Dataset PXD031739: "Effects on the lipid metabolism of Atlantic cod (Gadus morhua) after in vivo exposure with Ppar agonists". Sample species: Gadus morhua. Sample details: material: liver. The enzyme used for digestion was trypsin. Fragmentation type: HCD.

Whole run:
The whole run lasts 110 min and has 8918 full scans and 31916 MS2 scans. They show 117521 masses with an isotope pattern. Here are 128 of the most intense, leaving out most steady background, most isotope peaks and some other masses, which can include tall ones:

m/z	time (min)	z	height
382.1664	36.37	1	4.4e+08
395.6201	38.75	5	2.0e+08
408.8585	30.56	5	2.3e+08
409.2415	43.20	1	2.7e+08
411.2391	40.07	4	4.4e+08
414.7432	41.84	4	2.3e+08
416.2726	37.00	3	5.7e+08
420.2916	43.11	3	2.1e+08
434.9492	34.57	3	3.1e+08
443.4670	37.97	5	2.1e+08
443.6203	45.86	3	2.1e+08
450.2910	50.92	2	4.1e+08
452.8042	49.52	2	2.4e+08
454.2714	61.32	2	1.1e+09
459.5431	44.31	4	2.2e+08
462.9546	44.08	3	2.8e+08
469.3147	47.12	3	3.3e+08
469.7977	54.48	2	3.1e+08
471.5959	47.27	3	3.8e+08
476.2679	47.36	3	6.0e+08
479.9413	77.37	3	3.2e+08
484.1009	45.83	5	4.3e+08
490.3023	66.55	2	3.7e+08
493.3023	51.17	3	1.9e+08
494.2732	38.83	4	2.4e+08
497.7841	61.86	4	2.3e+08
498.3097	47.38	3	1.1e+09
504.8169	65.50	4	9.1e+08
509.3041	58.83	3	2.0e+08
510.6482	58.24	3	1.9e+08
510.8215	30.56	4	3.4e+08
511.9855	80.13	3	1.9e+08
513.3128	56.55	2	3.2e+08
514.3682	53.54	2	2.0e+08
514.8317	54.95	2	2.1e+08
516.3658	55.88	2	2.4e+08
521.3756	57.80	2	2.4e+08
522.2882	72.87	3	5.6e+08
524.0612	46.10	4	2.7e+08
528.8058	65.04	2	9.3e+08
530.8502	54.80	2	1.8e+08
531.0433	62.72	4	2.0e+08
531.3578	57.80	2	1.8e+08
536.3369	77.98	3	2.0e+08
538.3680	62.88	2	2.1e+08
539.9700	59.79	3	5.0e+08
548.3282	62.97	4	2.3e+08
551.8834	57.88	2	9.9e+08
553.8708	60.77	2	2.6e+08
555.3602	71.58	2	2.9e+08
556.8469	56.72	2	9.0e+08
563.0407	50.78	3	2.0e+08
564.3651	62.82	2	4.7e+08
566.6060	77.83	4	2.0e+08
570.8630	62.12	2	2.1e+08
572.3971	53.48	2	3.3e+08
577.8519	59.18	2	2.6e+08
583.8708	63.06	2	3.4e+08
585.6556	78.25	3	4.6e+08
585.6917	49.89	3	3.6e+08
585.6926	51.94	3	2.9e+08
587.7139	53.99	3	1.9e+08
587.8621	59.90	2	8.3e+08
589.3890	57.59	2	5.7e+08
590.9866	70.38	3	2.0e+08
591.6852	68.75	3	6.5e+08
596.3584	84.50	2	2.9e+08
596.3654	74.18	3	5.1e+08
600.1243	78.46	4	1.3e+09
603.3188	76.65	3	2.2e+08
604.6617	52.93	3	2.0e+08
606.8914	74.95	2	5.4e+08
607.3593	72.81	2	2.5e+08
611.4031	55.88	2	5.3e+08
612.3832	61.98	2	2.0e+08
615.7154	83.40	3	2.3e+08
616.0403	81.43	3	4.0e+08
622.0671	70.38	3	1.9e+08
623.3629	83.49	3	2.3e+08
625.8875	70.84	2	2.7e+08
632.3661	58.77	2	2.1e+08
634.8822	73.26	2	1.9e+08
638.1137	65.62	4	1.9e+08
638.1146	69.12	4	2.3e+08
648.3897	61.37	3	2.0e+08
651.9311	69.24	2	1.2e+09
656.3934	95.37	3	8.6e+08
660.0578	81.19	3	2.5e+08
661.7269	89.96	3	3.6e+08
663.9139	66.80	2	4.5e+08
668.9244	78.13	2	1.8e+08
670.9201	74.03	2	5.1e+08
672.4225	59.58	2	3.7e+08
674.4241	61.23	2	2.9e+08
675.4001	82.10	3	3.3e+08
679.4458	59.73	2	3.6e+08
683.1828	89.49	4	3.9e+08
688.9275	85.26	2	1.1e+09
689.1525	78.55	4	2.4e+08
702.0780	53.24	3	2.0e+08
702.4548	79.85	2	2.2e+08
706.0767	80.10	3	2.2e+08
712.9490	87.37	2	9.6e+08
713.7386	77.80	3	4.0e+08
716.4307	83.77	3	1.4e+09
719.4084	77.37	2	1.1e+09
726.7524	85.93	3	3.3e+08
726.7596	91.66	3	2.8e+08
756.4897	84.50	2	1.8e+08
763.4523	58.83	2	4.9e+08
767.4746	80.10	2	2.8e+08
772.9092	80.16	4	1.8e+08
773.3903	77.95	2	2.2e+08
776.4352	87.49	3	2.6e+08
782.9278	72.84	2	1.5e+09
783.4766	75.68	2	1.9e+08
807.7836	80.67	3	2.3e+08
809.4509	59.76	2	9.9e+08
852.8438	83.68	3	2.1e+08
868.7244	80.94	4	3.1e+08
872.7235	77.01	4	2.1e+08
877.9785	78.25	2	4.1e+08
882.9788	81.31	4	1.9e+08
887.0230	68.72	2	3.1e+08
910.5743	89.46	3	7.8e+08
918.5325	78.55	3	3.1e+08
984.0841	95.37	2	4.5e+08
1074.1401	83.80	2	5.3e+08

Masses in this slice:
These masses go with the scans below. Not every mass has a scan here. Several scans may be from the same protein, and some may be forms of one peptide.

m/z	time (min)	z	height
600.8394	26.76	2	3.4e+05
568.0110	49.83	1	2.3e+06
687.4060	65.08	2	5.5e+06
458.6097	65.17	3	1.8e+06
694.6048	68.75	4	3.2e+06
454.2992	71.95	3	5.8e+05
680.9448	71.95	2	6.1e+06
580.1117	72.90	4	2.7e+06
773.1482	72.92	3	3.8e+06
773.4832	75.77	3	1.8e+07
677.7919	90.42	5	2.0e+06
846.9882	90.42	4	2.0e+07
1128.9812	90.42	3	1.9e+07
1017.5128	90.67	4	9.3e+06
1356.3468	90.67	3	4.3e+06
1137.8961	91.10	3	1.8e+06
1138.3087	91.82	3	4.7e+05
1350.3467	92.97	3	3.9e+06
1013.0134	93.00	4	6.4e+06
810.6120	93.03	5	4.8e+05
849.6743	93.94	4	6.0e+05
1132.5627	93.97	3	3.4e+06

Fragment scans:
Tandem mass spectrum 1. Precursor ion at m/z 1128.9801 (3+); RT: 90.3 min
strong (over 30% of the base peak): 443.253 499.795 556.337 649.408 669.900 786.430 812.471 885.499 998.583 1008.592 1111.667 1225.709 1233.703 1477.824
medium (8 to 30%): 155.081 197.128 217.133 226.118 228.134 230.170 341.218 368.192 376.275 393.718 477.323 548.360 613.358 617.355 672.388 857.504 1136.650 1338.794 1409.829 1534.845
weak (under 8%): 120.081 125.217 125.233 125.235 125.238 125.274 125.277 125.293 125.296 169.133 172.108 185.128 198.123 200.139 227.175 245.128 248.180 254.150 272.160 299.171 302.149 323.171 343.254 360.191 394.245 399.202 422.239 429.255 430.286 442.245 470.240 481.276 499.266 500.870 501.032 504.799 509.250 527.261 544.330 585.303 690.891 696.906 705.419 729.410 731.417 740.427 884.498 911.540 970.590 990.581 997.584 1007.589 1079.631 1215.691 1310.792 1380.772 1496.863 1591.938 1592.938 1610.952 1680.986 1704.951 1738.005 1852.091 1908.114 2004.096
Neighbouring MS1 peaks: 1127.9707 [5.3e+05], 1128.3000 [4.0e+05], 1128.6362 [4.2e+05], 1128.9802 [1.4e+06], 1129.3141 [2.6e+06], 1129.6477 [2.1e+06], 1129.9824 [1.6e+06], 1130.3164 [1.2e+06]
Labelled peaks: [(120.081, "immonium F"), (155.081, "int. GP"), (169.133, "int. PV-CO"), (185.128, "int. IA"), (197.128, "int. PV"), (200.139, "int. IN-CO"), (217.133, "int. PF-CO"), (226.118, "int. PGA"), (227.175, "int. II"), (228.134, "int. IN"), (230.170, "whole tag"), (245.128, "int. PF"), (254.150, "int. IAS-H2O"), (272.160, "int. IAS"), (299.171, "int. NIA"), (302.149, "int. GPF"), (323.171, "int. PGAP"), (341.218, "int. IIN"), (343.254, "b1"), (360.191, "int. PVY"), (376.275, "y1"), (399.202, "int. GPFP"), (422.239, "int. PGAPV"), (430.286, "b2"), (470.240, "int. PFPGA"), (477.323, "y2"), (504.799, "y7^2"), (544.330, "b4"), (548.360, "y3"), (585.303, "int. PGAPVY"), (617.355, "y10^2"), (649.408, "y4"), (672.388, "b5"), (690.891, "y11^2"), (729.410, "b6"), (786.430, "b7"), (812.471, "y5"), (857.504, "a8"), (885.499, "b8"), (911.540, "y6"), (970.590, "a9"), (990.581, "y7-H2O"), (998.583, "b9"), (1008.592, "y7"), (1079.631, "y8"), (1111.667, "b10"), (1136.650, "y9"), (1215.691, "y10-H2O"), (1225.709, "b11"), (1233.703, "y10"), (1310.792, "a12"), (1338.794, "b12"), (1380.772, "y11"), (1409.829, "b13"), (1477.824, "y12"), (1496.863, "b14"), (1534.845, "y13"), (1591.938, "b15-H2O"), (1592.938, "b15-H2O isotope"), (1680.986, "b16"), (1704.951, "y15"), (1738.005, "b17"), (1908.114, "b19")]
Candidate peptides:
#1 [TMT6plex]-LSGGQGGVIINIASLAGLGPFPGAPVYTATK[TMT6plex], near certain
From: a variant or close relative of 15-hydroxyprostaglandin dehydrogenase [NAD(+)] (zgc:56585, A0A8C5B5R8)

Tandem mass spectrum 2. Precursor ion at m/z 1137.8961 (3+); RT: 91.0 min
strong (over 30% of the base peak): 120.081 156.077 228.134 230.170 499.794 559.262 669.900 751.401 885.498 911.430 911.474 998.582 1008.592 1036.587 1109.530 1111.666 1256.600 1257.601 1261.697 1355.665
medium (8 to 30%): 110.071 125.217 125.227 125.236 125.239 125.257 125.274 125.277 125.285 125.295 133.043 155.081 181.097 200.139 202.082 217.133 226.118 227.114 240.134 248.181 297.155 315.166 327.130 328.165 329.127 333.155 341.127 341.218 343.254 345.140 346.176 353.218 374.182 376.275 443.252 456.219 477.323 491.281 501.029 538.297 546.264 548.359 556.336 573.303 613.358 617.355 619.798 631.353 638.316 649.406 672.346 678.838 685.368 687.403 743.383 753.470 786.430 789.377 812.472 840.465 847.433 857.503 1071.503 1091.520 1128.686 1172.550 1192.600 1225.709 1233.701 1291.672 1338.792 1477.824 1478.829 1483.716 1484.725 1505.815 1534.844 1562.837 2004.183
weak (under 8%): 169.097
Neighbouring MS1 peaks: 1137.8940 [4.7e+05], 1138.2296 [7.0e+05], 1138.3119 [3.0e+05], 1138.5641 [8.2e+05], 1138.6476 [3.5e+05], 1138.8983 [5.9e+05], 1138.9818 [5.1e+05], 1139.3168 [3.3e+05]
Labelled peaks: [(110.071, "immonium H"), (120.081, "immonium F"), (133.043, "immonium C(cam)"), (156.077, "y1"), (227.114, "y2"), (230.170, "whole tag"), (240.134, "int. PAA"), (297.155, "int. INS-H2O"), (315.166, "int. INS"), (327.130, "int. QTD-H2O"), (328.165, "y6-NH3^2"), (329.127, "int. C[Carbamidomethyl]PA"), (333.155, "int. GQF"), (341.218, "int. IIN"), (345.140, "int. QTD"), (346.176, "int. PTF"), (353.218, "int. PAAL"), (374.182, "y3"), (443.252, "int. TDII"), (491.281, "b2"), (538.297, "int. PAALGQ"), (559.262, "y5"), (573.303, "int. PTFVQ"), (638.316, "b3"), (672.346, "y6"), (687.403, "b4-CH4SO"), (743.383, "y7"), (751.401, "b4"), (847.433, "b5-CH4SO"), (911.430, "b5"), (911.474, "y9"), (1071.503, "y10"), (1091.520, "b7-H2O"), (1109.530, "b7"), (1172.550, "y11"), (1192.600, "b8-CH4SO"), (1256.600, "b8"), (1257.601, "b8 isotope"), (1291.672, "b9-CH4SO"), (1355.665, "b9"), (1483.716, "b10"), (1484.725, "b10 isotope")]
Candidate peptides:
#1 [TMT6plex]-FNM[Oxidation]IC[Carbamidomethyl]PTFVQTDIINSLTC[Carbamidomethyl]PAALGQFAH, near certain
From: a variant or close relative of 15-hydroxyprostaglandin dehydrogenase [NAD(+)] (zgc:56585, A0A8C5B5R8)

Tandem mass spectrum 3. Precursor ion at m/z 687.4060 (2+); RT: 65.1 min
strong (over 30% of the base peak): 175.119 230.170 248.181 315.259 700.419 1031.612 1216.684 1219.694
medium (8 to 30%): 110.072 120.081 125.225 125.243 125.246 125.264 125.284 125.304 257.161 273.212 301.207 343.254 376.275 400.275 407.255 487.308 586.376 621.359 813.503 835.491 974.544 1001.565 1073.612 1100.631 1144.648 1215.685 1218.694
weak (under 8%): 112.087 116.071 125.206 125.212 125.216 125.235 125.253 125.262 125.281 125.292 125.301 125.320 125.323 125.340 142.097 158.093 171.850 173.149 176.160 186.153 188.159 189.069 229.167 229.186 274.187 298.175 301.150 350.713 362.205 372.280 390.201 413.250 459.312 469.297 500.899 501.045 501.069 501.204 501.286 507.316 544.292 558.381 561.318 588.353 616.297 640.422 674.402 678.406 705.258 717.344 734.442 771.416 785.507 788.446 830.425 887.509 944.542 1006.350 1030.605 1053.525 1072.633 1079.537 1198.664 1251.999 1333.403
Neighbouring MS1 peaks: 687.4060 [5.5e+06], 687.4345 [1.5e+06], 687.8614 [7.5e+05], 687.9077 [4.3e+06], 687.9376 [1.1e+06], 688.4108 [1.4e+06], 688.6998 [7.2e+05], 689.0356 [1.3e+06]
Labelled peaks: [(112.087, "immonium R-NH3"), (158.093, "y1-NH3"), (175.119, "y1"), (230.170, "whole tag"), (257.161, "y2-NH3"), (273.212, "a1"), (274.187, "y2"), (301.150, "int. SVN"), (301.207, "b1"), (372.280, "a2"), (400.275, "b2"), (413.250, "y4-NH3"), (459.312, "a3"), (469.297, "b3-H2O"), (487.308, "b3"), (544.292, "y5-NH3"), (558.381, "a4"), (561.318, "y5"), (586.376, "b4"), (674.402, "y6"), (678.406, "parent-H2O^2"), (700.419, "b5"), (771.416, "y7-NH3"), (785.507, "a6"), (788.446, "y7"), (813.503, "b6"), (887.509, "y8"), (944.542, "b7"), (974.544, "y9"), (1001.565, "b8"), (1072.633, "a9"), (1073.612, "y10"), (1100.631, "b9")]
Candidate peptides:
#1 [TMT6plex]-AVSVNLMGVVR, very likely
From: a variant or close relative of 15-hydroxyprostaglandin dehydrogenase [NAD(+)] (zgc:56585, A0A8C5B5R8)
Likely co-fragmented peptide: [TMT6plex]-IPVTLNMK[TMT6plex]/2 at m/z 687.43, with y1 376.275, y2 507.316, y3 621.359, b4 640.422, y4 734.442, y5 835.491, y7 1031.612

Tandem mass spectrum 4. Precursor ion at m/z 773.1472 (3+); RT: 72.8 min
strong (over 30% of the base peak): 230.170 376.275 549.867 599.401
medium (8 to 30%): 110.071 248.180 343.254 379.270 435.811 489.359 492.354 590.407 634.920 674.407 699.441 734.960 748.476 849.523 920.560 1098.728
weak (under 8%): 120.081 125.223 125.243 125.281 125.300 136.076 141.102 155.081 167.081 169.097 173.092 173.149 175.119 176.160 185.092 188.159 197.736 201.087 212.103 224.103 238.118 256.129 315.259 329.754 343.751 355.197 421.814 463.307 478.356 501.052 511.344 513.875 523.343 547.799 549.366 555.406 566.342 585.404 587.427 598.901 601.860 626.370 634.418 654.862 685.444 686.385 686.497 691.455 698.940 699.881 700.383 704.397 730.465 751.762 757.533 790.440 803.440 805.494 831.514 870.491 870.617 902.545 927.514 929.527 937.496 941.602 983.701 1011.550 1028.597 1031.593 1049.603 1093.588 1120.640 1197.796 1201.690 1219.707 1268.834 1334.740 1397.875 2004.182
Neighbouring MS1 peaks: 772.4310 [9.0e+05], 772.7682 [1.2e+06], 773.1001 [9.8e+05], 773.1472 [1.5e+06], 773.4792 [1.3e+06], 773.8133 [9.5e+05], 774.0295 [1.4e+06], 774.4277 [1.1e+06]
Labelled peaks: [(155.081, "int. AT-H2O"), (173.092, "int. AT"), (201.087, "int. AE"), (230.170, "whole tag"), (343.751, "b2^2"), (376.275, "y1"), (379.270, "b3^2"), (435.811, "b4^2"), (489.359, "y2"), (492.354, "b5^2"), (549.867, "b6^2"), (587.427, "b1"), (590.407, "y3"), (599.401, "b7^2"), (634.920, "b8^2"), (686.497, "b2"), (691.455, "y4"), (699.441, "b9^2"), (730.465, "y5-H2O"), (734.960, "b10^2"), (748.476, "y5"), (757.533, "b3"), (831.514, "y6-H2O"), (849.523, "y6"), (870.617, "b4"), (902.545, "y7-H2O"), (920.560, "y7"), (983.701, "b5"), (1031.593, "y8-H2O"), (1049.603, "y8"), (1098.728, "b6"), (1120.640, "y9"), (1197.796, "b7"), (1201.690, "y10-H2O"), (1219.707, "y10"), (1268.834, "b8"), (1334.740, "y11"), (1397.875, "b9")]
Candidate peptides:
#1 [TMT6plex]-K[TMT6plex]VALLDVAEATGTTLK[TMT6plex], near certain
From: 15-hydroxyprostaglandin dehydrogenase [NAD(+)] (zgc:56585, A0A8C5B5R8)

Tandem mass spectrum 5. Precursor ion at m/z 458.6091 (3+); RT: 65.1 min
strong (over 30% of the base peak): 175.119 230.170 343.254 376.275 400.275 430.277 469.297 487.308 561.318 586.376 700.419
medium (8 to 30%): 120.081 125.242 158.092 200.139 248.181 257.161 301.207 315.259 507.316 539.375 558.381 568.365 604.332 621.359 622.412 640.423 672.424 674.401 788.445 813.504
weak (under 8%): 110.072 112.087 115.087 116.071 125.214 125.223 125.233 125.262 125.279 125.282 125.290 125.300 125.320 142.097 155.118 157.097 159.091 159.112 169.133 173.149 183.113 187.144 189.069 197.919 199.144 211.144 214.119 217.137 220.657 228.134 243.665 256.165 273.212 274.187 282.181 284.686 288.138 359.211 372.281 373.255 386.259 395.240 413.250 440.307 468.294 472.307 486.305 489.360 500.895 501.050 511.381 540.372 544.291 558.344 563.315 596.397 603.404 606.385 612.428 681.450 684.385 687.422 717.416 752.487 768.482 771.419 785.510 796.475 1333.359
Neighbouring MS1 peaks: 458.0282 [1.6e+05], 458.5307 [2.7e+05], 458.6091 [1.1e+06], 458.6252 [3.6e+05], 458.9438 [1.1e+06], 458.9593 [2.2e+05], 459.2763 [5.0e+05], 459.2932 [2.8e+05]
Same neutral mass as scan 3, in a different charge state and at about the same time. The peaks in common include scan 3's b4, b5, b6, y1, y2, y5, y6 and y7.
Labelled peaks: [(112.087, "immonium R-NH3"), (157.097, "int. GV"), (158.092, "y1-NH3"), (175.119, "y1"), (189.069, "int. MG"), (199.144, "int. VV"), (200.139, "int. NL-CO"), (214.119, "int. VN"), (228.134, "int. NL"), (230.170, "whole tag"), (256.165, "int. GVV"), (257.161, "y2-NH3"), (273.212, "a1"), (274.187, "y2"), (288.138, "int. MGV"), (301.207, "b1"), (372.281, "a2"), (373.255, "y3"), (400.275, "b2"), (413.250, "y4-NH3"), (430.277, "y4"), (469.297, "b3-H2O"), (487.308, "b3"), (544.291, "y5-NH3"), (558.381, "a4"), (561.318, "y5"), (568.365, "b4-H2O"), (586.376, "b4"), (672.424, "a5"), (674.401, "y6"), (700.419, "b5"), (771.419, "y7-NH3"), (785.510, "a6"), (788.445, "y7"), (796.475, "b6-NH3"), (813.504, "b6")]
Candidate peptides:
#1 [TMT6plex]-AVSVNLMGVVR, near certain
From: a variant or close relative of 15-hydroxyprostaglandin dehydrogenase [NAD(+)] (zgc:56585, A0A8C5B5R8)

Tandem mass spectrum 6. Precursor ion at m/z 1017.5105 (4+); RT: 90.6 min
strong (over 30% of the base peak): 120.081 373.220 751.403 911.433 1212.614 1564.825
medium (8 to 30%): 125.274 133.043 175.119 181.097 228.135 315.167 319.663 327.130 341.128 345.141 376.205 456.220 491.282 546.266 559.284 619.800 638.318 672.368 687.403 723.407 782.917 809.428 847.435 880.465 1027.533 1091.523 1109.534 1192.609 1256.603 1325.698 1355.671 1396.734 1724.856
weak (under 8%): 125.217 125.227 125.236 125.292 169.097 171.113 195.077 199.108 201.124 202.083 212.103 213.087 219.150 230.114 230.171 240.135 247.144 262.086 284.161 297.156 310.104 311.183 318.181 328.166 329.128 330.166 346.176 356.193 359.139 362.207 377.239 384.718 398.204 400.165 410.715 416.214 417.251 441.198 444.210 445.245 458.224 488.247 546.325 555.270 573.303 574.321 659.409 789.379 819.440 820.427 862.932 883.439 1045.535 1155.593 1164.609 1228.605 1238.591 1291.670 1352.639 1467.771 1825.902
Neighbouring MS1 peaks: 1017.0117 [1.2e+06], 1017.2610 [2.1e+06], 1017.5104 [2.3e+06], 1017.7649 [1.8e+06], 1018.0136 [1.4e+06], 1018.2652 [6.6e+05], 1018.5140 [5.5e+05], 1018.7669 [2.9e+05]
Labelled peaks: [(120.081, "immonium F"), (133.043, "immonium C(cam)"), (169.097, "int. PA"), (171.113, "int. LG"), (175.119, "y1"), (181.097, "int. PT-H2O"), (199.108, "int. PT"), (201.124, "int. SL"), (202.083, "int. NS"), (212.103, "int. QT-H2O"), (213.087, "int. DP"), (219.150, "int. FV-CO"), (228.135, "int. VQ"), (230.114, "int. QT"), (230.171, "whole tag"), (240.135, "int. PAA"), (247.144, "int. FV"), (262.086, "int. NM[Oxidation]"), (297.156, "int. INS-H2O"), (315.167, "int. INS"), (327.130, "int. QTD-H2O"), (328.166, "int. PTF-H2O"), (329.128, "int. C[Carbamidomethyl]PA"), (330.166, "int. TDI"), (341.128, "int. C[Carbamidomethyl]PT-H2O"), (345.141, "int. QTD"), (346.176, "int. PTF"), (356.193, "y3-NH3"), (359.139, "int. C[Carbamidomethyl]PT"), (373.220, "y3"), (377.239, "b1"), (400.165, "int. C[Carbamidomethyl]PAA"), (416.214, "int. NSLT"), (444.210, "int. VQTD"), (445.245, "int. PTFV"), (458.224, "int. QTDI"), (488.247, "y4"), (491.282, "b2"), (559.284, "y5"), (573.303, "int. PTFVQ"), (574.321, "b3-CH4SO"), (638.318, "b3"), (672.368, "y6"), (687.403, "b4-CH4SO"), (723.407, "a4"), (751.403, "b4"), (782.917, "y15^2"), (809.428, "y7"), (847.435, "b5-CH4SO"), (862.932, "y16^2"), (880.465, "y8"), (883.439, "a5"), (911.433, "b5"), (1027.533, "y9"), (1045.535, "b7-CH4SO"), (1091.523, "b7-H2O"), (1109.534, "b7"), (1155.593, "y10"), (1192.609, "b8-CH4SO"), (1212.614, "y11"), (1228.605, "a8"), (1238.591, "b8-H2O"), (1256.603, "b8"), (1291.670, "b9-CH4SO"), (1325.698, "y12"), (1355.671, "b9"), (1396.734, "y13"), (1467.771, "y14"), (1564.825, "y15"), (1724.856, "y16"), (1825.902, "y17")]
Candidate peptides:
#1 [TMT6plex]-FNM[Oxidation]IC[Carbamidomethyl]PTFVQTDIINSLTC[Carbamidomethyl]PAALGQFAHLADPTR picked at isotope +2, likely
#2 [TMT6plex]-FNM[Oxidation]IC[Carbamidomethyl]PTFVQTDIIN[Deamidated]SLTC[Carbamidomethyl]PAALGQFAHLADPTR picked at isotope +1, long shot
#3 [TMT6plex]-FNM[Oxidation]IC[Carbamidomethyl]PTFVQ[Deamidated]TDIINSLTC[Carbamidomethyl]PAALGQFAHLADPTR picked at isotope +1, long shot
A deamidated peptide is hard to tell from a heavier isotope of the unmodified one.
From: a variant or close relative of 15-hydroxyprostaglandin dehydrogenase [NAD(+)] (zgc:56585, A0A8C5B5R8)

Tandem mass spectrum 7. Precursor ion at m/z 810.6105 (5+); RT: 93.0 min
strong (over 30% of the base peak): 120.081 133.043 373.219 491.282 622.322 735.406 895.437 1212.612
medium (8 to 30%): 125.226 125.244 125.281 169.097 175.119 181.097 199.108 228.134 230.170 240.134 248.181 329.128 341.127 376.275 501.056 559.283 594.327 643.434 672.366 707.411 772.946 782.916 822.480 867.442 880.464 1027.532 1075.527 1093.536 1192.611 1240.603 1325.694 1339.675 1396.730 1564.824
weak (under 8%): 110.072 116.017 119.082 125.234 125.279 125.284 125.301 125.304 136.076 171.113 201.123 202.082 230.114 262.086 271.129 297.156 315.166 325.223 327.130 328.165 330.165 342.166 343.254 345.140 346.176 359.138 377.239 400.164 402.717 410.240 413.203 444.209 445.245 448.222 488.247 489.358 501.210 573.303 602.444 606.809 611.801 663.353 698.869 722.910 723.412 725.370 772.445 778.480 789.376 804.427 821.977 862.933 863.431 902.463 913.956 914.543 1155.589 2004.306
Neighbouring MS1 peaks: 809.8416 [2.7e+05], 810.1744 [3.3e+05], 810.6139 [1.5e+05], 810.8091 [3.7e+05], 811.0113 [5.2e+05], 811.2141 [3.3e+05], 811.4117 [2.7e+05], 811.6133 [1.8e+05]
Labelled peaks: [(110.072, "immonium H"), (120.081, "immonium F"), (133.043, "immonium C(cam)"), (169.097, "int. PA"), (171.113, "int. LG"), (175.119, "y1"), (181.097, "int. PT-H2O"), (199.108, "int. PT"), (201.123, "int. SL"), (202.082, "int. NS"), (228.134, "int. VQ"), (230.114, "int. QT"), (230.170, "whole tag"), (240.134, "int. PAA"), (262.086, "int. TC[Carbamidomethyl]"), (297.156, "int. INS-H2O"), (315.166, "int. INS"), (327.130, "int. QTD-H2O"), (328.165, "int. PTF-H2O"), (329.128, "int. C[Carbamidomethyl]PA"), (330.165, "int. TDI"), (341.127, "int. C[Carbamidomethyl]PT-H2O"), (345.140, "int. QTD"), (346.176, "int. PTF"), (359.138, "int. C[Carbamidomethyl]PT"), (373.219, "y3"), (377.239, "b1"), (400.164, "int. C[Carbamidomethyl]PAA"), (410.240, "int. PAALG"), (444.209, "int. VQTD"), (445.245, "int. PTFV"), (488.247, "y4"), (491.282, "b2"), (559.283, "y5"), (573.303, "int. PTFVQ"), (594.327, "a3"), (606.809, "y11^2"), (622.322, "b3"), (663.353, "y12^2"), (672.366, "y6"), (698.869, "y13^2"), (707.411, "a4"), (735.406, "b4"), (782.916, "y15^2"), (862.933, "y16^2"), (863.431, "y8-NH3"), (867.442, "a5"), (880.464, "y8"), (895.437, "b5"), (1027.532, "y9"), (1075.527, "b7-H2O"), (1093.536, "b7"), (1155.589, "y10"), (1212.612, "y11"), (1240.603, "b8"), (1325.694, "y12"), (1339.675, "b9"), (1396.730, "y13"), (1564.824, "y15")]
Candidate peptides:
#1 [TMT6plex]-FNMIC[Carbamidomethyl]PTFVQTDIINSLTC[Carbamidomethyl]PAALGQFAHLADPTR, near certain
From: a variant or close relative of 15-hydroxyprostaglandin dehydrogenase [NAD(+)] (zgc:56585, A0A8C5B5R8)

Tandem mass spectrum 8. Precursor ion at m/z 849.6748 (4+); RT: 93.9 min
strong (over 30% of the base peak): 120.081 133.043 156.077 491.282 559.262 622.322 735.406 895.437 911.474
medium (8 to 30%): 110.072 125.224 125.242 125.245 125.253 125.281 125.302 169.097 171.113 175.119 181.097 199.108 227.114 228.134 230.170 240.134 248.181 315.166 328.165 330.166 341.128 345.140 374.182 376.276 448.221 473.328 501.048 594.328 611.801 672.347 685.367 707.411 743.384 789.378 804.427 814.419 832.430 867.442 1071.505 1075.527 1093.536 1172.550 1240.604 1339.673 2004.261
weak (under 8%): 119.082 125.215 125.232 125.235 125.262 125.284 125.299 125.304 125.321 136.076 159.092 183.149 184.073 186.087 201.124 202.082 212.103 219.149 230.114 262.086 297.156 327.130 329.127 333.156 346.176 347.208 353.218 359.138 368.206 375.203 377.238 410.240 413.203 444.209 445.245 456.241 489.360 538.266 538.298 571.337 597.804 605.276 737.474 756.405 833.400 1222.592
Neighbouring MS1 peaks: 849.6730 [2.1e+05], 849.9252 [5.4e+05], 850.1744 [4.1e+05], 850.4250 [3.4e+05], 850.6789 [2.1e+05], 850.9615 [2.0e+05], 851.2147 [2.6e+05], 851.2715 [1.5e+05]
Relative to scan 2, this peptide measures about 16.00 Da lighter. Recurring here: that scan's y2, y3, y5, y6, y7, y9, y10 and y11. Shifted by that mass: that scan's b3 to 622.322, b4 to 735.406, b5 to 895.437, b7 to 1093.536, b8 to 1240.604.
Labelled peaks: [(110.072, "immonium H"), (120.081, "immonium F"), (133.043, "immonium C(cam)"), (156.077, "y1"), (169.097, "int. PA"), (171.113, "int. LG"), (181.097, "int. PT-H2O"), (184.073, "int. NS-H2O"), (186.087, "int. GQ"), (199.108, "int. PT"), (201.124, "int. SL"), (202.082, "int. NS"), (212.103, "int. QT-H2O"), (227.114, "y2"), (228.134, "int. VQ"), (230.114, "int. QT"), (230.170, "whole tag"), (240.134, "int. PAA"), (262.086, "int. TC[Carbamidomethyl]"), (297.156, "int. INS-H2O"), (315.166, "int. INS"), (327.130, "int. QTD-H2O"), (328.165, "y6-NH3^2"), (329.127, "int. C[Carbamidomethyl]PA"), (330.166, "int. TDI"), (333.156, "int. GQF"), (341.128, "int. C[Carbamidomethyl]PT-H2O"), (345.140, "int. QTD"), (346.176, "int. PTF"), (353.218, "int. PAAL"), (359.138, "int. C[Carbamidomethyl]PT"), (374.182, "y3"), (375.203, "int. FVQ"), (377.238, "b1"), (410.240, "int. PAALG"), (444.209, "int. VQTD"), (445.245, "int. PTFV"), (456.241, "y9^2"), (491.282, "b2"), (538.298, "int. PAALGQ"), (559.262, "y5"), (594.328, "a3"), (622.322, "b3"), (672.347, "y6"), (707.411, "a4"), (735.406, "b4"), (743.384, "y7"), (814.419, "y8"), (867.442, "a5"), (895.437, "b5"), (911.474, "y9"), (1071.505, "y10"), (1075.527, "b7-H2O"), (1093.536, "b7"), (1172.550, "y11"), (1222.592, "b8-H2O"), (1240.604, "b8"), (1339.673, "b9")]
Candidate peptides:
#1 [TMT6plex]-FNMIC[Carbamidomethyl]PTFVQTDIINSLTC[Carbamidomethyl]PAALGQFAH, near certain
From: a variant or close relative of 15-hydroxyprostaglandin dehydrogenase [NAD(+)] (zgc:56585, A0A8C5B5R8)

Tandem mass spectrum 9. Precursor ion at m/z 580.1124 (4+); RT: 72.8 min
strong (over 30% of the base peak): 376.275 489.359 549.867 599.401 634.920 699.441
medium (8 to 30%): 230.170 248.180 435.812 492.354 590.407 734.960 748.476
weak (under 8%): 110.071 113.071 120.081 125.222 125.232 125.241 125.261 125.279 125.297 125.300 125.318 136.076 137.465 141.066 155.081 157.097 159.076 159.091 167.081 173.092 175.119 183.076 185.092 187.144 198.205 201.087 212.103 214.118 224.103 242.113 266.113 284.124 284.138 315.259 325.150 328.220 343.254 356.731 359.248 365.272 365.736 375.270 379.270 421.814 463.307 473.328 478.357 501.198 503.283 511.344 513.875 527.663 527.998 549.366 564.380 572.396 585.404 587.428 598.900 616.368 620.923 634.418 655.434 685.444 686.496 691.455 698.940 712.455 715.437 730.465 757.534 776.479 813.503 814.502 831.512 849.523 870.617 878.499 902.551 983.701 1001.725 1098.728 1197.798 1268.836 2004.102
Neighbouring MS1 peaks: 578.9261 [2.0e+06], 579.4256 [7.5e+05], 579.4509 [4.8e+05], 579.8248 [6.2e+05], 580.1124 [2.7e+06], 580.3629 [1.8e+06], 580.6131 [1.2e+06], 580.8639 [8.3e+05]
The same neutral mass as scan 4, in a different charge state and at about the same time. Shared peaks include that scan's b9^2, b10^2, y1, y2, y3, y4, y5 and y6.
Labelled peaks: [(141.066, "int. TG-H2O"), (155.081, "int. AT-H2O"), (159.076, "int. TG"), (173.092, "int. AT"), (183.076, "int. AE-H2O"), (201.087, "int. AE"), (230.170, "whole tag"), (359.248, "y1-NH3"), (365.736, "y5-H2O^2"), (376.275, "y1"), (379.270, "b3^2"), (435.812, "b4^2"), (489.359, "y2"), (492.354, "b5^2"), (549.867, "b6^2"), (572.396, "y3-H2O"), (587.428, "b1"), (590.407, "y3"), (599.401, "b7^2"), (634.920, "b8^2"), (686.496, "b2"), (691.455, "y4"), (699.441, "b9^2"), (730.465, "y5-H2O"), (734.960, "b10^2"), (748.476, "y5"), (757.534, "b3"), (776.479, "b11-H2O^2"), (831.512, "y6-H2O"), (849.523, "y6"), (870.617, "b4"), (902.551, "y7-H2O"), (983.701, "b5"), (1098.728, "b6"), (1197.798, "b7"), (1268.836, "b8")]
Candidate peptides:
#1 [TMT6plex]-K[TMT6plex]VALLDVAEATGTTLK[TMT6plex], near certain
From: 15-hydroxyprostaglandin dehydrogenase [NAD(+)] (zgc:56585, A0A8C5B5R8)

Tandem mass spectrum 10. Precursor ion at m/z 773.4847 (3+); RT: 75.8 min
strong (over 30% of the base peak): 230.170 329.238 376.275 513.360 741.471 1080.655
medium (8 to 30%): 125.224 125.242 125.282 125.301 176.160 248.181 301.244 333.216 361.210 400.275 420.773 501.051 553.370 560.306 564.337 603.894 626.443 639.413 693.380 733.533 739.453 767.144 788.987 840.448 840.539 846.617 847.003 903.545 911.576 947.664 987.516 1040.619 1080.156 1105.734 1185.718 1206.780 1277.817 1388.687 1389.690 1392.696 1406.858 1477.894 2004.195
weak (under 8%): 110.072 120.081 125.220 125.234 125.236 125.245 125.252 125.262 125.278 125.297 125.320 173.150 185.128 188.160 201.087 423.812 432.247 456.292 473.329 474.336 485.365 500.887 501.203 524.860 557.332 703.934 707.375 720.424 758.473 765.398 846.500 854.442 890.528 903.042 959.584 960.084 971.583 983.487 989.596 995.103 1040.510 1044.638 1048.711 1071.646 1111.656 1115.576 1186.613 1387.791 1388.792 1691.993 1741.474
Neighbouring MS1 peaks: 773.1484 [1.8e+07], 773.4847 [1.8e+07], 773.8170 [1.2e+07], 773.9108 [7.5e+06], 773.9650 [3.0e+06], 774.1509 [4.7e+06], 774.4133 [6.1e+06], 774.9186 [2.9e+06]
Labelled peaks: [(185.128, "int. AL"), (201.087, "int. AE"), (230.170, "whole tag"), (301.244, "a1"), (329.238, "b1"), (376.275, "y1"), (400.275, "b2"), (423.812, "y3^2"), (474.336, "y4^2"), (485.365, "a3"), (513.360, "b3"), (524.860, "y5^2"), (553.370, "y6^2"), (603.894, "y7^2"), (626.443, "b4"), (639.413, "y8^2"), (703.934, "y9^2"), (733.533, "y2"), (739.453, "y10^2"), (741.471, "b5"), (767.144, "parent-H2O^3"), (788.987, "y11^2"), (840.539, "b6"), (846.500, "y12^2"), (846.617, "y3"), (847.003, "y12^2 isotope"), (903.042, "y13^2"), (903.545, "y13^2 isotope"), (911.576, "b7"), (947.664, "y4"), (959.584, "y14^2"), (960.084, "y14^2 isotope"), (971.583, "b15^2"), (995.103, "y15^2"), (1040.619, "b8"), (1048.711, "y5"), (1105.734, "y6"), (1111.656, "b9"), (1206.780, "y7"), (1277.817, "y8"), (1406.858, "y9"), (1477.894, "y10"), (1691.993, "y12")]
Candidate peptides:
#1 [TMT6plex]-VALLDVAEATGTTLK[TMT6plex]K[TMT6plex] picked at isotope +1, near certain
From: 15-hydroxyprostaglandin dehydrogenase [NAD(+)] (zgc:56585, A0A8C5B5R8)

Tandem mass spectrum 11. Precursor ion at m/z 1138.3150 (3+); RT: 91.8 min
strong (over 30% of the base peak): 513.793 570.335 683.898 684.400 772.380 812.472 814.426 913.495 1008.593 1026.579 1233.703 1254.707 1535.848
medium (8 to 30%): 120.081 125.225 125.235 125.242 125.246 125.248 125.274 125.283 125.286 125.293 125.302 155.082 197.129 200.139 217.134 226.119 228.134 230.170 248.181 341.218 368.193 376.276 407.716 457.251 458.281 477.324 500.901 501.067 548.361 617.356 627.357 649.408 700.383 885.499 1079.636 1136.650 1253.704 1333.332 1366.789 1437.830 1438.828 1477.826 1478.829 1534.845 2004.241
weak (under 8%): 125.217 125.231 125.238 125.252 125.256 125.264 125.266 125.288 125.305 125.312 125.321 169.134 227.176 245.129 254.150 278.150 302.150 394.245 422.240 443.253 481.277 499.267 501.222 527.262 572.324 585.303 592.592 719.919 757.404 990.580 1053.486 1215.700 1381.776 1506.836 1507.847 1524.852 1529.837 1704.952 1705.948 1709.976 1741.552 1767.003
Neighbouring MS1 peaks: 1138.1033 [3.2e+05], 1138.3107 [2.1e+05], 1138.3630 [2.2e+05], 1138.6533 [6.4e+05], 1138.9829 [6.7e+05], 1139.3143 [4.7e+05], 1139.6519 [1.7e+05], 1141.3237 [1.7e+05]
Relative to scan 1, this peptide measures about 28.00 Da heavier. The peaks in common include scan 1's y7, y8, y9, y10, y10^2, y12, y13 and y15. Shifted by that mass: scan 1's b2 to 458.281, b4 to 572.324, b5 to 700.383, b6 to 757.404, b7 to 814.426.
Labelled peaks: [(120.081, "immonium F"), (155.082, "int. GP"), (169.134, "int. PV-CO"), (197.129, "int. PV"), (200.139, "int. IN-CO"), (217.134, "int. PF-CO"), (226.119, "int. PGA"), (227.176, "int. II"), (228.134, "int. IN"), (230.170, "whole tag"), (245.129, "int. PF"), (302.150, "int. GPF"), (341.218, "int. IIN"), (376.276, "y1"), (422.240, "int. PGAPV"), (458.281, "b2"), (477.324, "y2"), (548.361, "y3"), (572.324, "b4"), (585.303, "int. PGAPVY"), (617.356, "y10^2"), (649.408, "y4"), (700.383, "b5"), (757.404, "b6"), (812.472, "y5"), (814.426, "b7"), (885.499, "a8"), (913.495, "b8"), (990.580, "y7-H2O"), (1008.593, "y7"), (1026.579, "b9"), (1079.636, "y8"), (1136.650, "y9"), (1215.700, "y10-H2O"), (1233.703, "y10"), (1253.704, "b11"), (1254.707, "b11 isotope"), (1366.789, "b12"), (1437.830, "b13"), (1438.828, "b13 isotope"), (1477.826, "y12"), (1478.829, "y12 isotope"), (1506.836, "b14-H2O"), (1507.847, "b14-H2O isotope"), (1524.852, "b14"), (1534.845, "y13"), (1535.848, "y30^2"), (1704.952, "y15"), (1705.948, "y15 isotope")]
Candidate peptides:
#1 [TMT6plex]-LS[Formyl]GGQGGVIINIASLAGLGPFPGAPVYTATK[TMT6plex], very likely
From: a variant or close relative of 15-hydroxyprostaglandin dehydrogenase [NAD(+)] (zgc:56585, A0A8C5B5R8)

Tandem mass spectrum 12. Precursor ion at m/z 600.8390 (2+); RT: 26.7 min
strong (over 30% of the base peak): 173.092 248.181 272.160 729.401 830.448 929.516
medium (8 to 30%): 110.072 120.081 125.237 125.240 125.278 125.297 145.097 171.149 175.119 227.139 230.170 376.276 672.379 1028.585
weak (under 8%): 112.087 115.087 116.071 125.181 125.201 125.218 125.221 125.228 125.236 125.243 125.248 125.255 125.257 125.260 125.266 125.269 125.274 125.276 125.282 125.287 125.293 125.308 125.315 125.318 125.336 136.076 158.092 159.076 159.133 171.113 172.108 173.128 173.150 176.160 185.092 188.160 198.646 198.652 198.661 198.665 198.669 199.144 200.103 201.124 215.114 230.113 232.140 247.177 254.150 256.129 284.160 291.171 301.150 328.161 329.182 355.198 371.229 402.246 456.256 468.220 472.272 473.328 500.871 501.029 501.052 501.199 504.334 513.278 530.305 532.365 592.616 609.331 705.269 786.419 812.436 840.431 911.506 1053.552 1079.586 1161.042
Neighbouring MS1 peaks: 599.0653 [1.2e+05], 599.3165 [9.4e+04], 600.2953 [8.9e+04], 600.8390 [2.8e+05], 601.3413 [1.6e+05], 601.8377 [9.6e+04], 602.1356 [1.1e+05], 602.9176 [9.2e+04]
Labelled peaks: [(112.087, "immonium R-NH3"), (145.097, "a2"), (158.092, "y1-NH3"), (159.076, "int. TG"), (171.113, "int. AV"), (171.149, "int. VV-CO"), (172.108, "int. AQ-CO"), (173.092, "b2"), (173.128, "int. VT-CO"), (175.119, "y1"), (199.144, "int. VV"), (200.103, "int. AQ"), (201.124, "int. VT"), (215.114, "y2-NH3"), (230.113, "int. TGA"), (232.140, "y2"), (254.150, "b3-H2O"), (272.160, "b3"), (301.150, "int. TGAA"), (328.161, "int. GAAQ"), (329.182, "int. VTGA"), (371.229, "b4"), (402.246, "y4"), (456.256, "y10-H2O^2"), (472.272, "b5"), (513.278, "y5-NH3"), (530.305, "y5"), (672.379, "y7"), (729.401, "y8"), (812.436, "y9-H2O"), (830.448, "y9"), (911.506, "y10-H2O"), (929.516, "y10"), (1028.585, "y11")]
Candidate peptides:
#1 TAVVTGAAQGIGR, near certain
From: 15-hydroxyprostaglandin dehydrogenase [NAD(+)] (zgc:56585, A0A8C5B5R8)

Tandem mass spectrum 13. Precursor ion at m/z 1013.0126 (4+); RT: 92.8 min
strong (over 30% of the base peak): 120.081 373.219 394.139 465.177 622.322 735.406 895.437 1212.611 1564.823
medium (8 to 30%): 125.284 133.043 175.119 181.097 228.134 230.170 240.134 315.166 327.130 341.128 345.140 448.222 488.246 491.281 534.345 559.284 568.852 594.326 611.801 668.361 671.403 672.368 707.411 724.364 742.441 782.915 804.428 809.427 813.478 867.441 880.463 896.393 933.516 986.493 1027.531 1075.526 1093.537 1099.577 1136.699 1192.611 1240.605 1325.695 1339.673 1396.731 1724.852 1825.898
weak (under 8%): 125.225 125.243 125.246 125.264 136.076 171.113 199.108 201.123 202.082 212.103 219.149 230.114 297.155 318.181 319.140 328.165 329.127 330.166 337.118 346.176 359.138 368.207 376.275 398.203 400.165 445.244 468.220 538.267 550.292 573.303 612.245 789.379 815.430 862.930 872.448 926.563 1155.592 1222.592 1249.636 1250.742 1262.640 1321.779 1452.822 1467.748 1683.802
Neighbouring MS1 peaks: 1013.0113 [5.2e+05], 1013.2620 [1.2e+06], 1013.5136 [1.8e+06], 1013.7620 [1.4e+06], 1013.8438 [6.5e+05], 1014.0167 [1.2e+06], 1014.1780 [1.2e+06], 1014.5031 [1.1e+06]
Same neutral mass as scan 7, in a different charge state and at about the same time. Recurring here: that scan's y9, y10, y11, y12, y13, y15, y15^2 and y16^2.
Labelled peaks: [(120.081, "immonium F"), (133.043, "immonium C(cam)"), (171.113, "int. LG"), (175.119, "y1"), (181.097, "int. PT-H2O"), (199.108, "int. PT"), (201.123, "int. SL"), (202.082, "int. NS"), (212.103, "int. QT-H2O"), (228.134, "int. VQ"), (230.114, "int. QT"), (230.170, "whole tag"), (240.134, "int. PAA"), (297.155, "int. INS-H2O"), (315.166, "int. INS"), (327.130, "int. QTD-H2O"), (328.165, "int. PTF-H2O"), (329.127, "int. C[Carbamidomethyl]PA"), (330.166, "int. TDI"), (341.128, "int. C[Carbamidomethyl]PT-H2O"), (345.140, "int. QTD"), (346.176, "int. PTF"), (359.138, "int. C[Carbamidomethyl]PT"), (373.219, "y3"), (400.165, "int. C[Carbamidomethyl]PAA"), (445.244, "int. PTFV"), (488.246, "y4"), (491.281, "b2"), (559.284, "y5"), (573.303, "int. PTFVQ"), (594.326, "a3"), (622.322, "b3"), (672.368, "y6"), (707.411, "a4"), (735.406, "b4"), (782.915, "y15^2"), (809.427, "y7"), (862.930, "y16^2"), (867.441, "a5"), (880.463, "y8"), (895.437, "b5"), (1027.531, "y9"), (1075.526, "b7-H2O"), (1093.537, "b7"), (1155.592, "y10"), (1212.611, "y11"), (1222.592, "b8-H2O"), (1240.605, "b8"), (1325.695, "y12"), (1339.673, "b9"), (1396.731, "y13"), (1564.823, "y15"), (1683.802, "b12"), (1724.852, "y16"), (1825.898, "y17")]
Candidate peptides:
#1 [TMT6plex]-FNMIC[Carbamidomethyl]PTFVQTDIINSLTC[Carbamidomethyl]PAALGQFAHLADPTR, near certain
From: a variant or close relative of 15-hydroxyprostaglandin dehydrogenase [NAD(+)] (zgc:56585, A0A8C5B5R8)

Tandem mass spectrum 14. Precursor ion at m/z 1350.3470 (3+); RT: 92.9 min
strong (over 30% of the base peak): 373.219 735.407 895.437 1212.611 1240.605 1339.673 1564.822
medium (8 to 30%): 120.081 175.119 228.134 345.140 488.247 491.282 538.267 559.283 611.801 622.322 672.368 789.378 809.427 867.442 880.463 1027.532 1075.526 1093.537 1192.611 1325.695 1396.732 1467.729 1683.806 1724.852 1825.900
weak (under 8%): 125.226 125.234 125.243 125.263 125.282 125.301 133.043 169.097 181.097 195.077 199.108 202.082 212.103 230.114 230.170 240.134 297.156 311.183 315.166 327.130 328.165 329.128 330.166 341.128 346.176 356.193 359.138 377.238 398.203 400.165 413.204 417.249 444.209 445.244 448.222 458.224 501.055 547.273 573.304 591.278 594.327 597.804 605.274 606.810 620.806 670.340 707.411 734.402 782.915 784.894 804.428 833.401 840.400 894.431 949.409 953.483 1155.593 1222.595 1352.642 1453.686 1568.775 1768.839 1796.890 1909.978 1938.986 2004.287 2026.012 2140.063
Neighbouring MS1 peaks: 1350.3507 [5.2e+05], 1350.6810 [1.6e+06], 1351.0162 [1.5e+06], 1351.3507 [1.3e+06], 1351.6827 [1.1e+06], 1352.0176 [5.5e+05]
The same neutral mass as scan 13, at another charge and at about the same time. The peaks in common include scan 13's y10, y11, y12, y13, y15, y15^2, y16 and y17.
Labelled peaks: [(120.081, "immonium F"), (133.043, "immonium C(cam)"), (169.097, "int. PA"), (175.119, "y1"), (181.097, "int. PT-H2O"), (199.108, "int. PT"), (202.082, "int. NS"), (212.103, "int. QT-H2O"), (228.134, "int. VQ"), (230.114, "int. QT"), (230.170, "whole tag"), (240.134, "int. PAA"), (297.156, "int. INS-H2O"), (315.166, "int. INS"), (327.130, "int. QTD-H2O"), (328.165, "int. PTF-H2O"), (329.128, "int. C[Carbamidomethyl]PA"), (330.166, "int. TDI"), (341.128, "int. C[Carbamidomethyl]PT-H2O"), (345.140, "int. QTD"), (346.176, "int. PTF"), (356.193, "y3-NH3"), (359.138, "int. C[Carbamidomethyl]PT"), (373.219, "y3"), (377.238, "b1"), (400.165, "int. C[Carbamidomethyl]PAA"), (444.209, "int. VQTD"), (445.244, "int. PTFV"), (458.224, "int. QTDI"), (488.247, "y4"), (491.282, "b2"), (559.283, "y5"), (573.304, "int. PTFVQ"), (594.327, "a3"), (597.804, "y11-H2O^2"), (606.810, "y11^2"), (622.322, "b3"), (672.368, "y6"), (707.411, "a4"), (735.407, "b4"), (782.915, "y15^2"), (809.427, "y7"), (867.442, "a5"), (880.463, "y8"), (895.437, "b5"), (1027.532, "y9"), (1075.526, "b7-H2O"), (1093.537, "b7"), (1155.593, "y10"), (1212.611, "y11"), (1222.595, "b8-H2O"), (1240.605, "b8"), (1325.695, "y12"), (1339.673, "b9"), (1396.732, "y13"), (1467.729, "b10"), (1564.822, "y15"), (1568.775, "b11"), (1683.806, "b12"), (1724.852, "y16"), (1796.890, "b13"), (1825.900, "y17"), (1909.978, "b14"), (1938.986, "y18"), (2026.012, "y19"), (2140.063, "y20")]
Candidate peptides:
#1 [TMT6plex]-FNMIC[Carbamidomethyl]PTFVQTDIINSLTC[Carbamidomethyl]PAALGQFAHLADPTR, near certain
From: a variant or close relative of 15-hydroxyprostaglandin dehydrogenase [NAD(+)] (zgc:56585, A0A8C5B5R8)

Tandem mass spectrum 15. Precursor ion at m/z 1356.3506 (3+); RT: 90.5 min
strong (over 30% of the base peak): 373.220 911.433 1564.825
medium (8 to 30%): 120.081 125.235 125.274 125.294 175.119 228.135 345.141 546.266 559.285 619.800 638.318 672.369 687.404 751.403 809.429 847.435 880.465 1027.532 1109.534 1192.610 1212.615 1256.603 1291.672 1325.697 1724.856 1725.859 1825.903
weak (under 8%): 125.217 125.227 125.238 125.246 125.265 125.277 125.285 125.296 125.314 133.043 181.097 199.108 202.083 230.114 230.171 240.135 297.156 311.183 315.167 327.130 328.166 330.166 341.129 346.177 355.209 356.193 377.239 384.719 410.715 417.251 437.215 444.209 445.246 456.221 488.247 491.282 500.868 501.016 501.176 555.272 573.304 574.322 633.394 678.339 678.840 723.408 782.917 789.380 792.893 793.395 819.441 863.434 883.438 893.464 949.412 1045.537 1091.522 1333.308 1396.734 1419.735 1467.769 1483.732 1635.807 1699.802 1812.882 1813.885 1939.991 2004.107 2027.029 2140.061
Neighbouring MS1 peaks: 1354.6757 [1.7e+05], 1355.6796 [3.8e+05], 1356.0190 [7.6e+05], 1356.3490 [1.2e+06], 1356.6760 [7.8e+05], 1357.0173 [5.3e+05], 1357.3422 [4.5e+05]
Labelled peaks: [(120.081, "immonium F"), (133.043, "immonium C(cam)"), (175.119, "y1"), (181.097, "int. PT-H2O"), (199.108, "int. PT"), (202.083, "int. NS"), (228.135, "int. VQ"), (230.114, "int. QT"), (230.171, "whole tag"), (240.135, "int. PAA"), (297.156, "int. INS-H2O"), (315.167, "int. INS"), (327.130, "int. QTD-H2O"), (328.166, "int. PTF-H2O"), (330.166, "int. TDI"), (345.141, "int. QTD"), (346.177, "int. PTF"), (355.209, "y3-H2O"), (356.193, "y3-NH3"), (373.220, "y3"), (377.239, "b1"), (437.215, "int. HLAD"), (444.209, "int. VQTD"), (445.246, "int. PTFV"), (488.247, "y4"), (491.282, "b2"), (559.285, "y5"), (573.304, "int. PTFVQ"), (574.322, "b3-CH4SO"), (638.318, "b3"), (672.369, "y6"), (687.404, "b4-CH4SO"), (723.408, "a4"), (751.403, "b4"), (782.917, "y15^2"), (809.429, "y7"), (847.435, "b5-CH4SO"), (863.434, "y8-NH3"), (880.465, "y8"), (883.438, "a5"), (911.433, "b5"), (1027.532, "y9"), (1045.537, "b7-CH4SO"), (1091.522, "b7-H2O"), (1109.534, "b7"), (1192.610, "b8-CH4SO"), (1212.615, "y11"), (1256.603, "b8"), (1291.672, "b9-CH4SO"), (1325.697, "y12"), (1396.734, "y13"), (1419.735, "b10-CH4SO"), (1467.769, "y14"), (1483.732, "b10"), (1564.825, "y15"), (1635.807, "b12-CH4SO"), (1699.802, "b12"), (1724.856, "y16"), (1725.859, "y16 isotope"), (1812.882, "b13"), (1813.885, "b13 isotope"), (1825.903, "y17"), (2140.061, "y20")]
Candidate peptides:
#1 [TMT6plex]-FNM[Oxidation]IC[Carbamidomethyl]PTFVQTDIINSLTC[Carbamidomethyl]PAALGQFAHLADPTR picked at isotope +2, near certain
From: a variant or close relative of 15-hydroxyprostaglandin dehydrogenase [NAD(+)] (zgc:56585, A0A8C5B5R8)

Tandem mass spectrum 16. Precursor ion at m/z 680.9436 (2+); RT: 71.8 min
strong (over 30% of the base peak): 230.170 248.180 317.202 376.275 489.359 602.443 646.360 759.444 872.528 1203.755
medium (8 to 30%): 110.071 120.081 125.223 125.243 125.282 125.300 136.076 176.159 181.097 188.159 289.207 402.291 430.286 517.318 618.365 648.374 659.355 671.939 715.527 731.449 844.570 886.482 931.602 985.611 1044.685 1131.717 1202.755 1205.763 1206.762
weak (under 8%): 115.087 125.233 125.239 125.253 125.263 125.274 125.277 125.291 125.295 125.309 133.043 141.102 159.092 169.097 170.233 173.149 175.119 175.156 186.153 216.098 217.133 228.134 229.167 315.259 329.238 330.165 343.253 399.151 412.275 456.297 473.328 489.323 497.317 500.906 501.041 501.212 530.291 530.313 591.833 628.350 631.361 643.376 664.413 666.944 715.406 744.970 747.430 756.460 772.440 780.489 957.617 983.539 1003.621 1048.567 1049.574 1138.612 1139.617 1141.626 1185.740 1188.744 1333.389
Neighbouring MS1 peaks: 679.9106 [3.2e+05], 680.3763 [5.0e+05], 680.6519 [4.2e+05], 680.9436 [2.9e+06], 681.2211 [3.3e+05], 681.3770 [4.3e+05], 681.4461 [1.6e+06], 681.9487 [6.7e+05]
Labelled peaks: [(230.170, "whole tag"), (289.207, "a1"), (317.202, "b1"), (330.165, "int. ISE"), (376.275, "y1"), (402.291, "a2"), (412.275, "b2-H2O"), (430.286, "b2"), (489.323, "a3"), (489.359, "y2"), (517.318, "b3"), (602.443, "y3"), (618.365, "a4"), (628.350, "b4-H2O"), (646.360, "b4"), (671.939, "parent-H2O^2"), (715.527, "y4"), (731.449, "a5"), (759.444, "b5"), (844.570, "y5"), (872.528, "b6"), (931.602, "y6"), (957.617, "a7"), (985.611, "b7"), (1044.685, "y7")]
Candidate peptides:
#1 [TMT6plex]-SISEILLK[TMT6plex], near certain
From: 15-hydroxyprostaglandin dehydrogenase [NAD(+)] (zgc:56585, A0A8C5B5R8)

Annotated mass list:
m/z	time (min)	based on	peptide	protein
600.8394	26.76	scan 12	TAVVTGAAQGIGR	15-hydroxyprostaglandin dehydrogenase [NAD(+)] (A0A8C5B5R8)
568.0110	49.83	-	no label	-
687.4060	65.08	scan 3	[TMT6plex]-AVSVNLMGVVR	a variant or close relative of 15-hydroxyprostaglandin dehydrogenase [NAD(+)] (A0A8C5B5R8)
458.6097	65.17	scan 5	[TMT6plex]-AVSVNLMGVVR	a variant or close relative of 15-hydroxyprostaglandin dehydrogenase [NAD(+)] (A0A8C5B5R8)
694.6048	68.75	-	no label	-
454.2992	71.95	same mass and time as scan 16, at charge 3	[TMT6plex]-SISEILLK[TMT6plex]	15-hydroxyprostaglandin dehydrogenase [NAD(+)] (A0A8C5B5R8)
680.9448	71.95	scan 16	[TMT6plex]-SISEILLK[TMT6plex]	15-hydroxyprostaglandin dehydrogenase [NAD(+)] (A0A8C5B5R8)
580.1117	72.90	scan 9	[TMT6plex]-K[TMT6plex]VALLDVAEATGTTLK[TMT6plex]	15-hydroxyprostaglandin dehydrogenase [NAD(+)] (A0A8C5B5R8)
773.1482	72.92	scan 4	[TMT6plex]-K[TMT6plex]VALLDVAEATGTTLK[TMT6plex]	15-hydroxyprostaglandin dehydrogenase [NAD(+)] (A0A8C5B5R8)
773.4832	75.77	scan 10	[TMT6plex]-VALLDVAEATGTTLK[TMT6plex]K[TMT6plex] picked at isotope +1	15-hydroxyprostaglandin dehydrogenase [NAD(+)] (A0A8C5B5R8)
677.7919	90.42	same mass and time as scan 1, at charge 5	[TMT6plex]-LSGGQGGVIINIASLAGLGPFPGAPVYTATK[TMT6plex]	a variant or close relative of 15-hydroxyprostaglandin dehydrogenase [NAD(+)] (A0A8C5B5R8)
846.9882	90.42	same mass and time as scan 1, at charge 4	[TMT6plex]-LSGGQGGVIINIASLAGLGPFPGAPVYTATK[TMT6plex]	a variant or close relative of 15-hydroxyprostaglandin dehydrogenase [NAD(+)] (A0A8C5B5R8)
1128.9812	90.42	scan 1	[TMT6plex]-LSGGQGGVIINIASLAGLGPFPGAPVYTATK[TMT6plex]	a variant or close relative of 15-hydroxyprostaglandin dehydrogenase [NAD(+)] (A0A8C5B5R8)
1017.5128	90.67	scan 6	[TMT6plex]-FNM[Oxidation]IC[Carbamidomethyl]PTFVQTDIINSLTC[Carbamidomethyl]PAALGQFAHLADPTR picked at isotope +2 (uncertain)	a variant or close relative of 15-hydroxyprostaglandin dehydrogenase [NAD(+)] (A0A8C5B5R8)
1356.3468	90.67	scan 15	[TMT6plex]-FNM[Oxidation]IC[Carbamidomethyl]PTFVQTDIINSLTC[Carbamidomethyl]PAALGQFAHLADPTR picked at isotope +2	a variant or close relative of 15-hydroxyprostaglandin dehydrogenase [NAD(+)] (A0A8C5B5R8)
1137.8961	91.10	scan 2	[TMT6plex]-FNM[Oxidation]IC[Carbamidomethyl]PTFVQTDIINSLTC[Carbamidomethyl]PAALGQFAH	a variant or close relative of 15-hydroxyprostaglandin dehydrogenase [NAD(+)] (A0A8C5B5R8)
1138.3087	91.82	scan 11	[TMT6plex]-LS[Formyl]GGQGGVIINIASLAGLGPFPGAPVYTATK[TMT6plex]	a variant or close relative of 15-hydroxyprostaglandin dehydrogenase [NAD(+)] (A0A8C5B5R8)
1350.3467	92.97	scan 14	[TMT6plex]-FNMIC[Carbamidomethyl]PTFVQTDIINSLTC[Carbamidomethyl]PAALGQFAHLADPTR	a variant or close relative of 15-hydroxyprostaglandin dehydrogenase [NAD(+)] (A0A8C5B5R8)
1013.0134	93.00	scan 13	[TMT6plex]-FNMIC[Carbamidomethyl]PTFVQTDIINSLTC[Carbamidomethyl]PAALGQFAHLADPTR	a variant or close relative of 15-hydroxyprostaglandin dehydrogenase [NAD(+)] (A0A8C5B5R8)
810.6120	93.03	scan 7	[TMT6plex]-FNMIC[Carbamidomethyl]PTFVQTDIINSLTC[Carbamidomethyl]PAALGQFAHLADPTR	a variant or close relative of 15-hydroxyprostaglandin dehydrogenase [NAD(+)] (A0A8C5B5R8)
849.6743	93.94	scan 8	[TMT6plex]-FNMIC[Carbamidomethyl]PTFVQTDIINSLTC[Carbamidomethyl]PAALGQFAH	a variant or close relative of 15-hydroxyprostaglandin dehydrogenase [NAD(+)] (A0A8C5B5R8)
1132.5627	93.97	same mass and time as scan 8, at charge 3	[TMT6plex]-FNMIC[Carbamidomethyl]PTFVQTDIINSLTC[Carbamidomethyl]PAALGQFAH	a variant or close relative of 15-hydroxyprostaglandin dehydrogenase [NAD(+)] (A0A8C5B5R8)

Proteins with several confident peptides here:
- Scans 1, 2, 3, 4, 5, 6, 7, 8, 9, 10, 11, 12, 13, 14, 15 and 16: 8 peptides of 15-hydroxyprostaglandin dehydrogenase [NAD(+)] (zgc:56585, A0A8C5B5R8) or of its close relatives.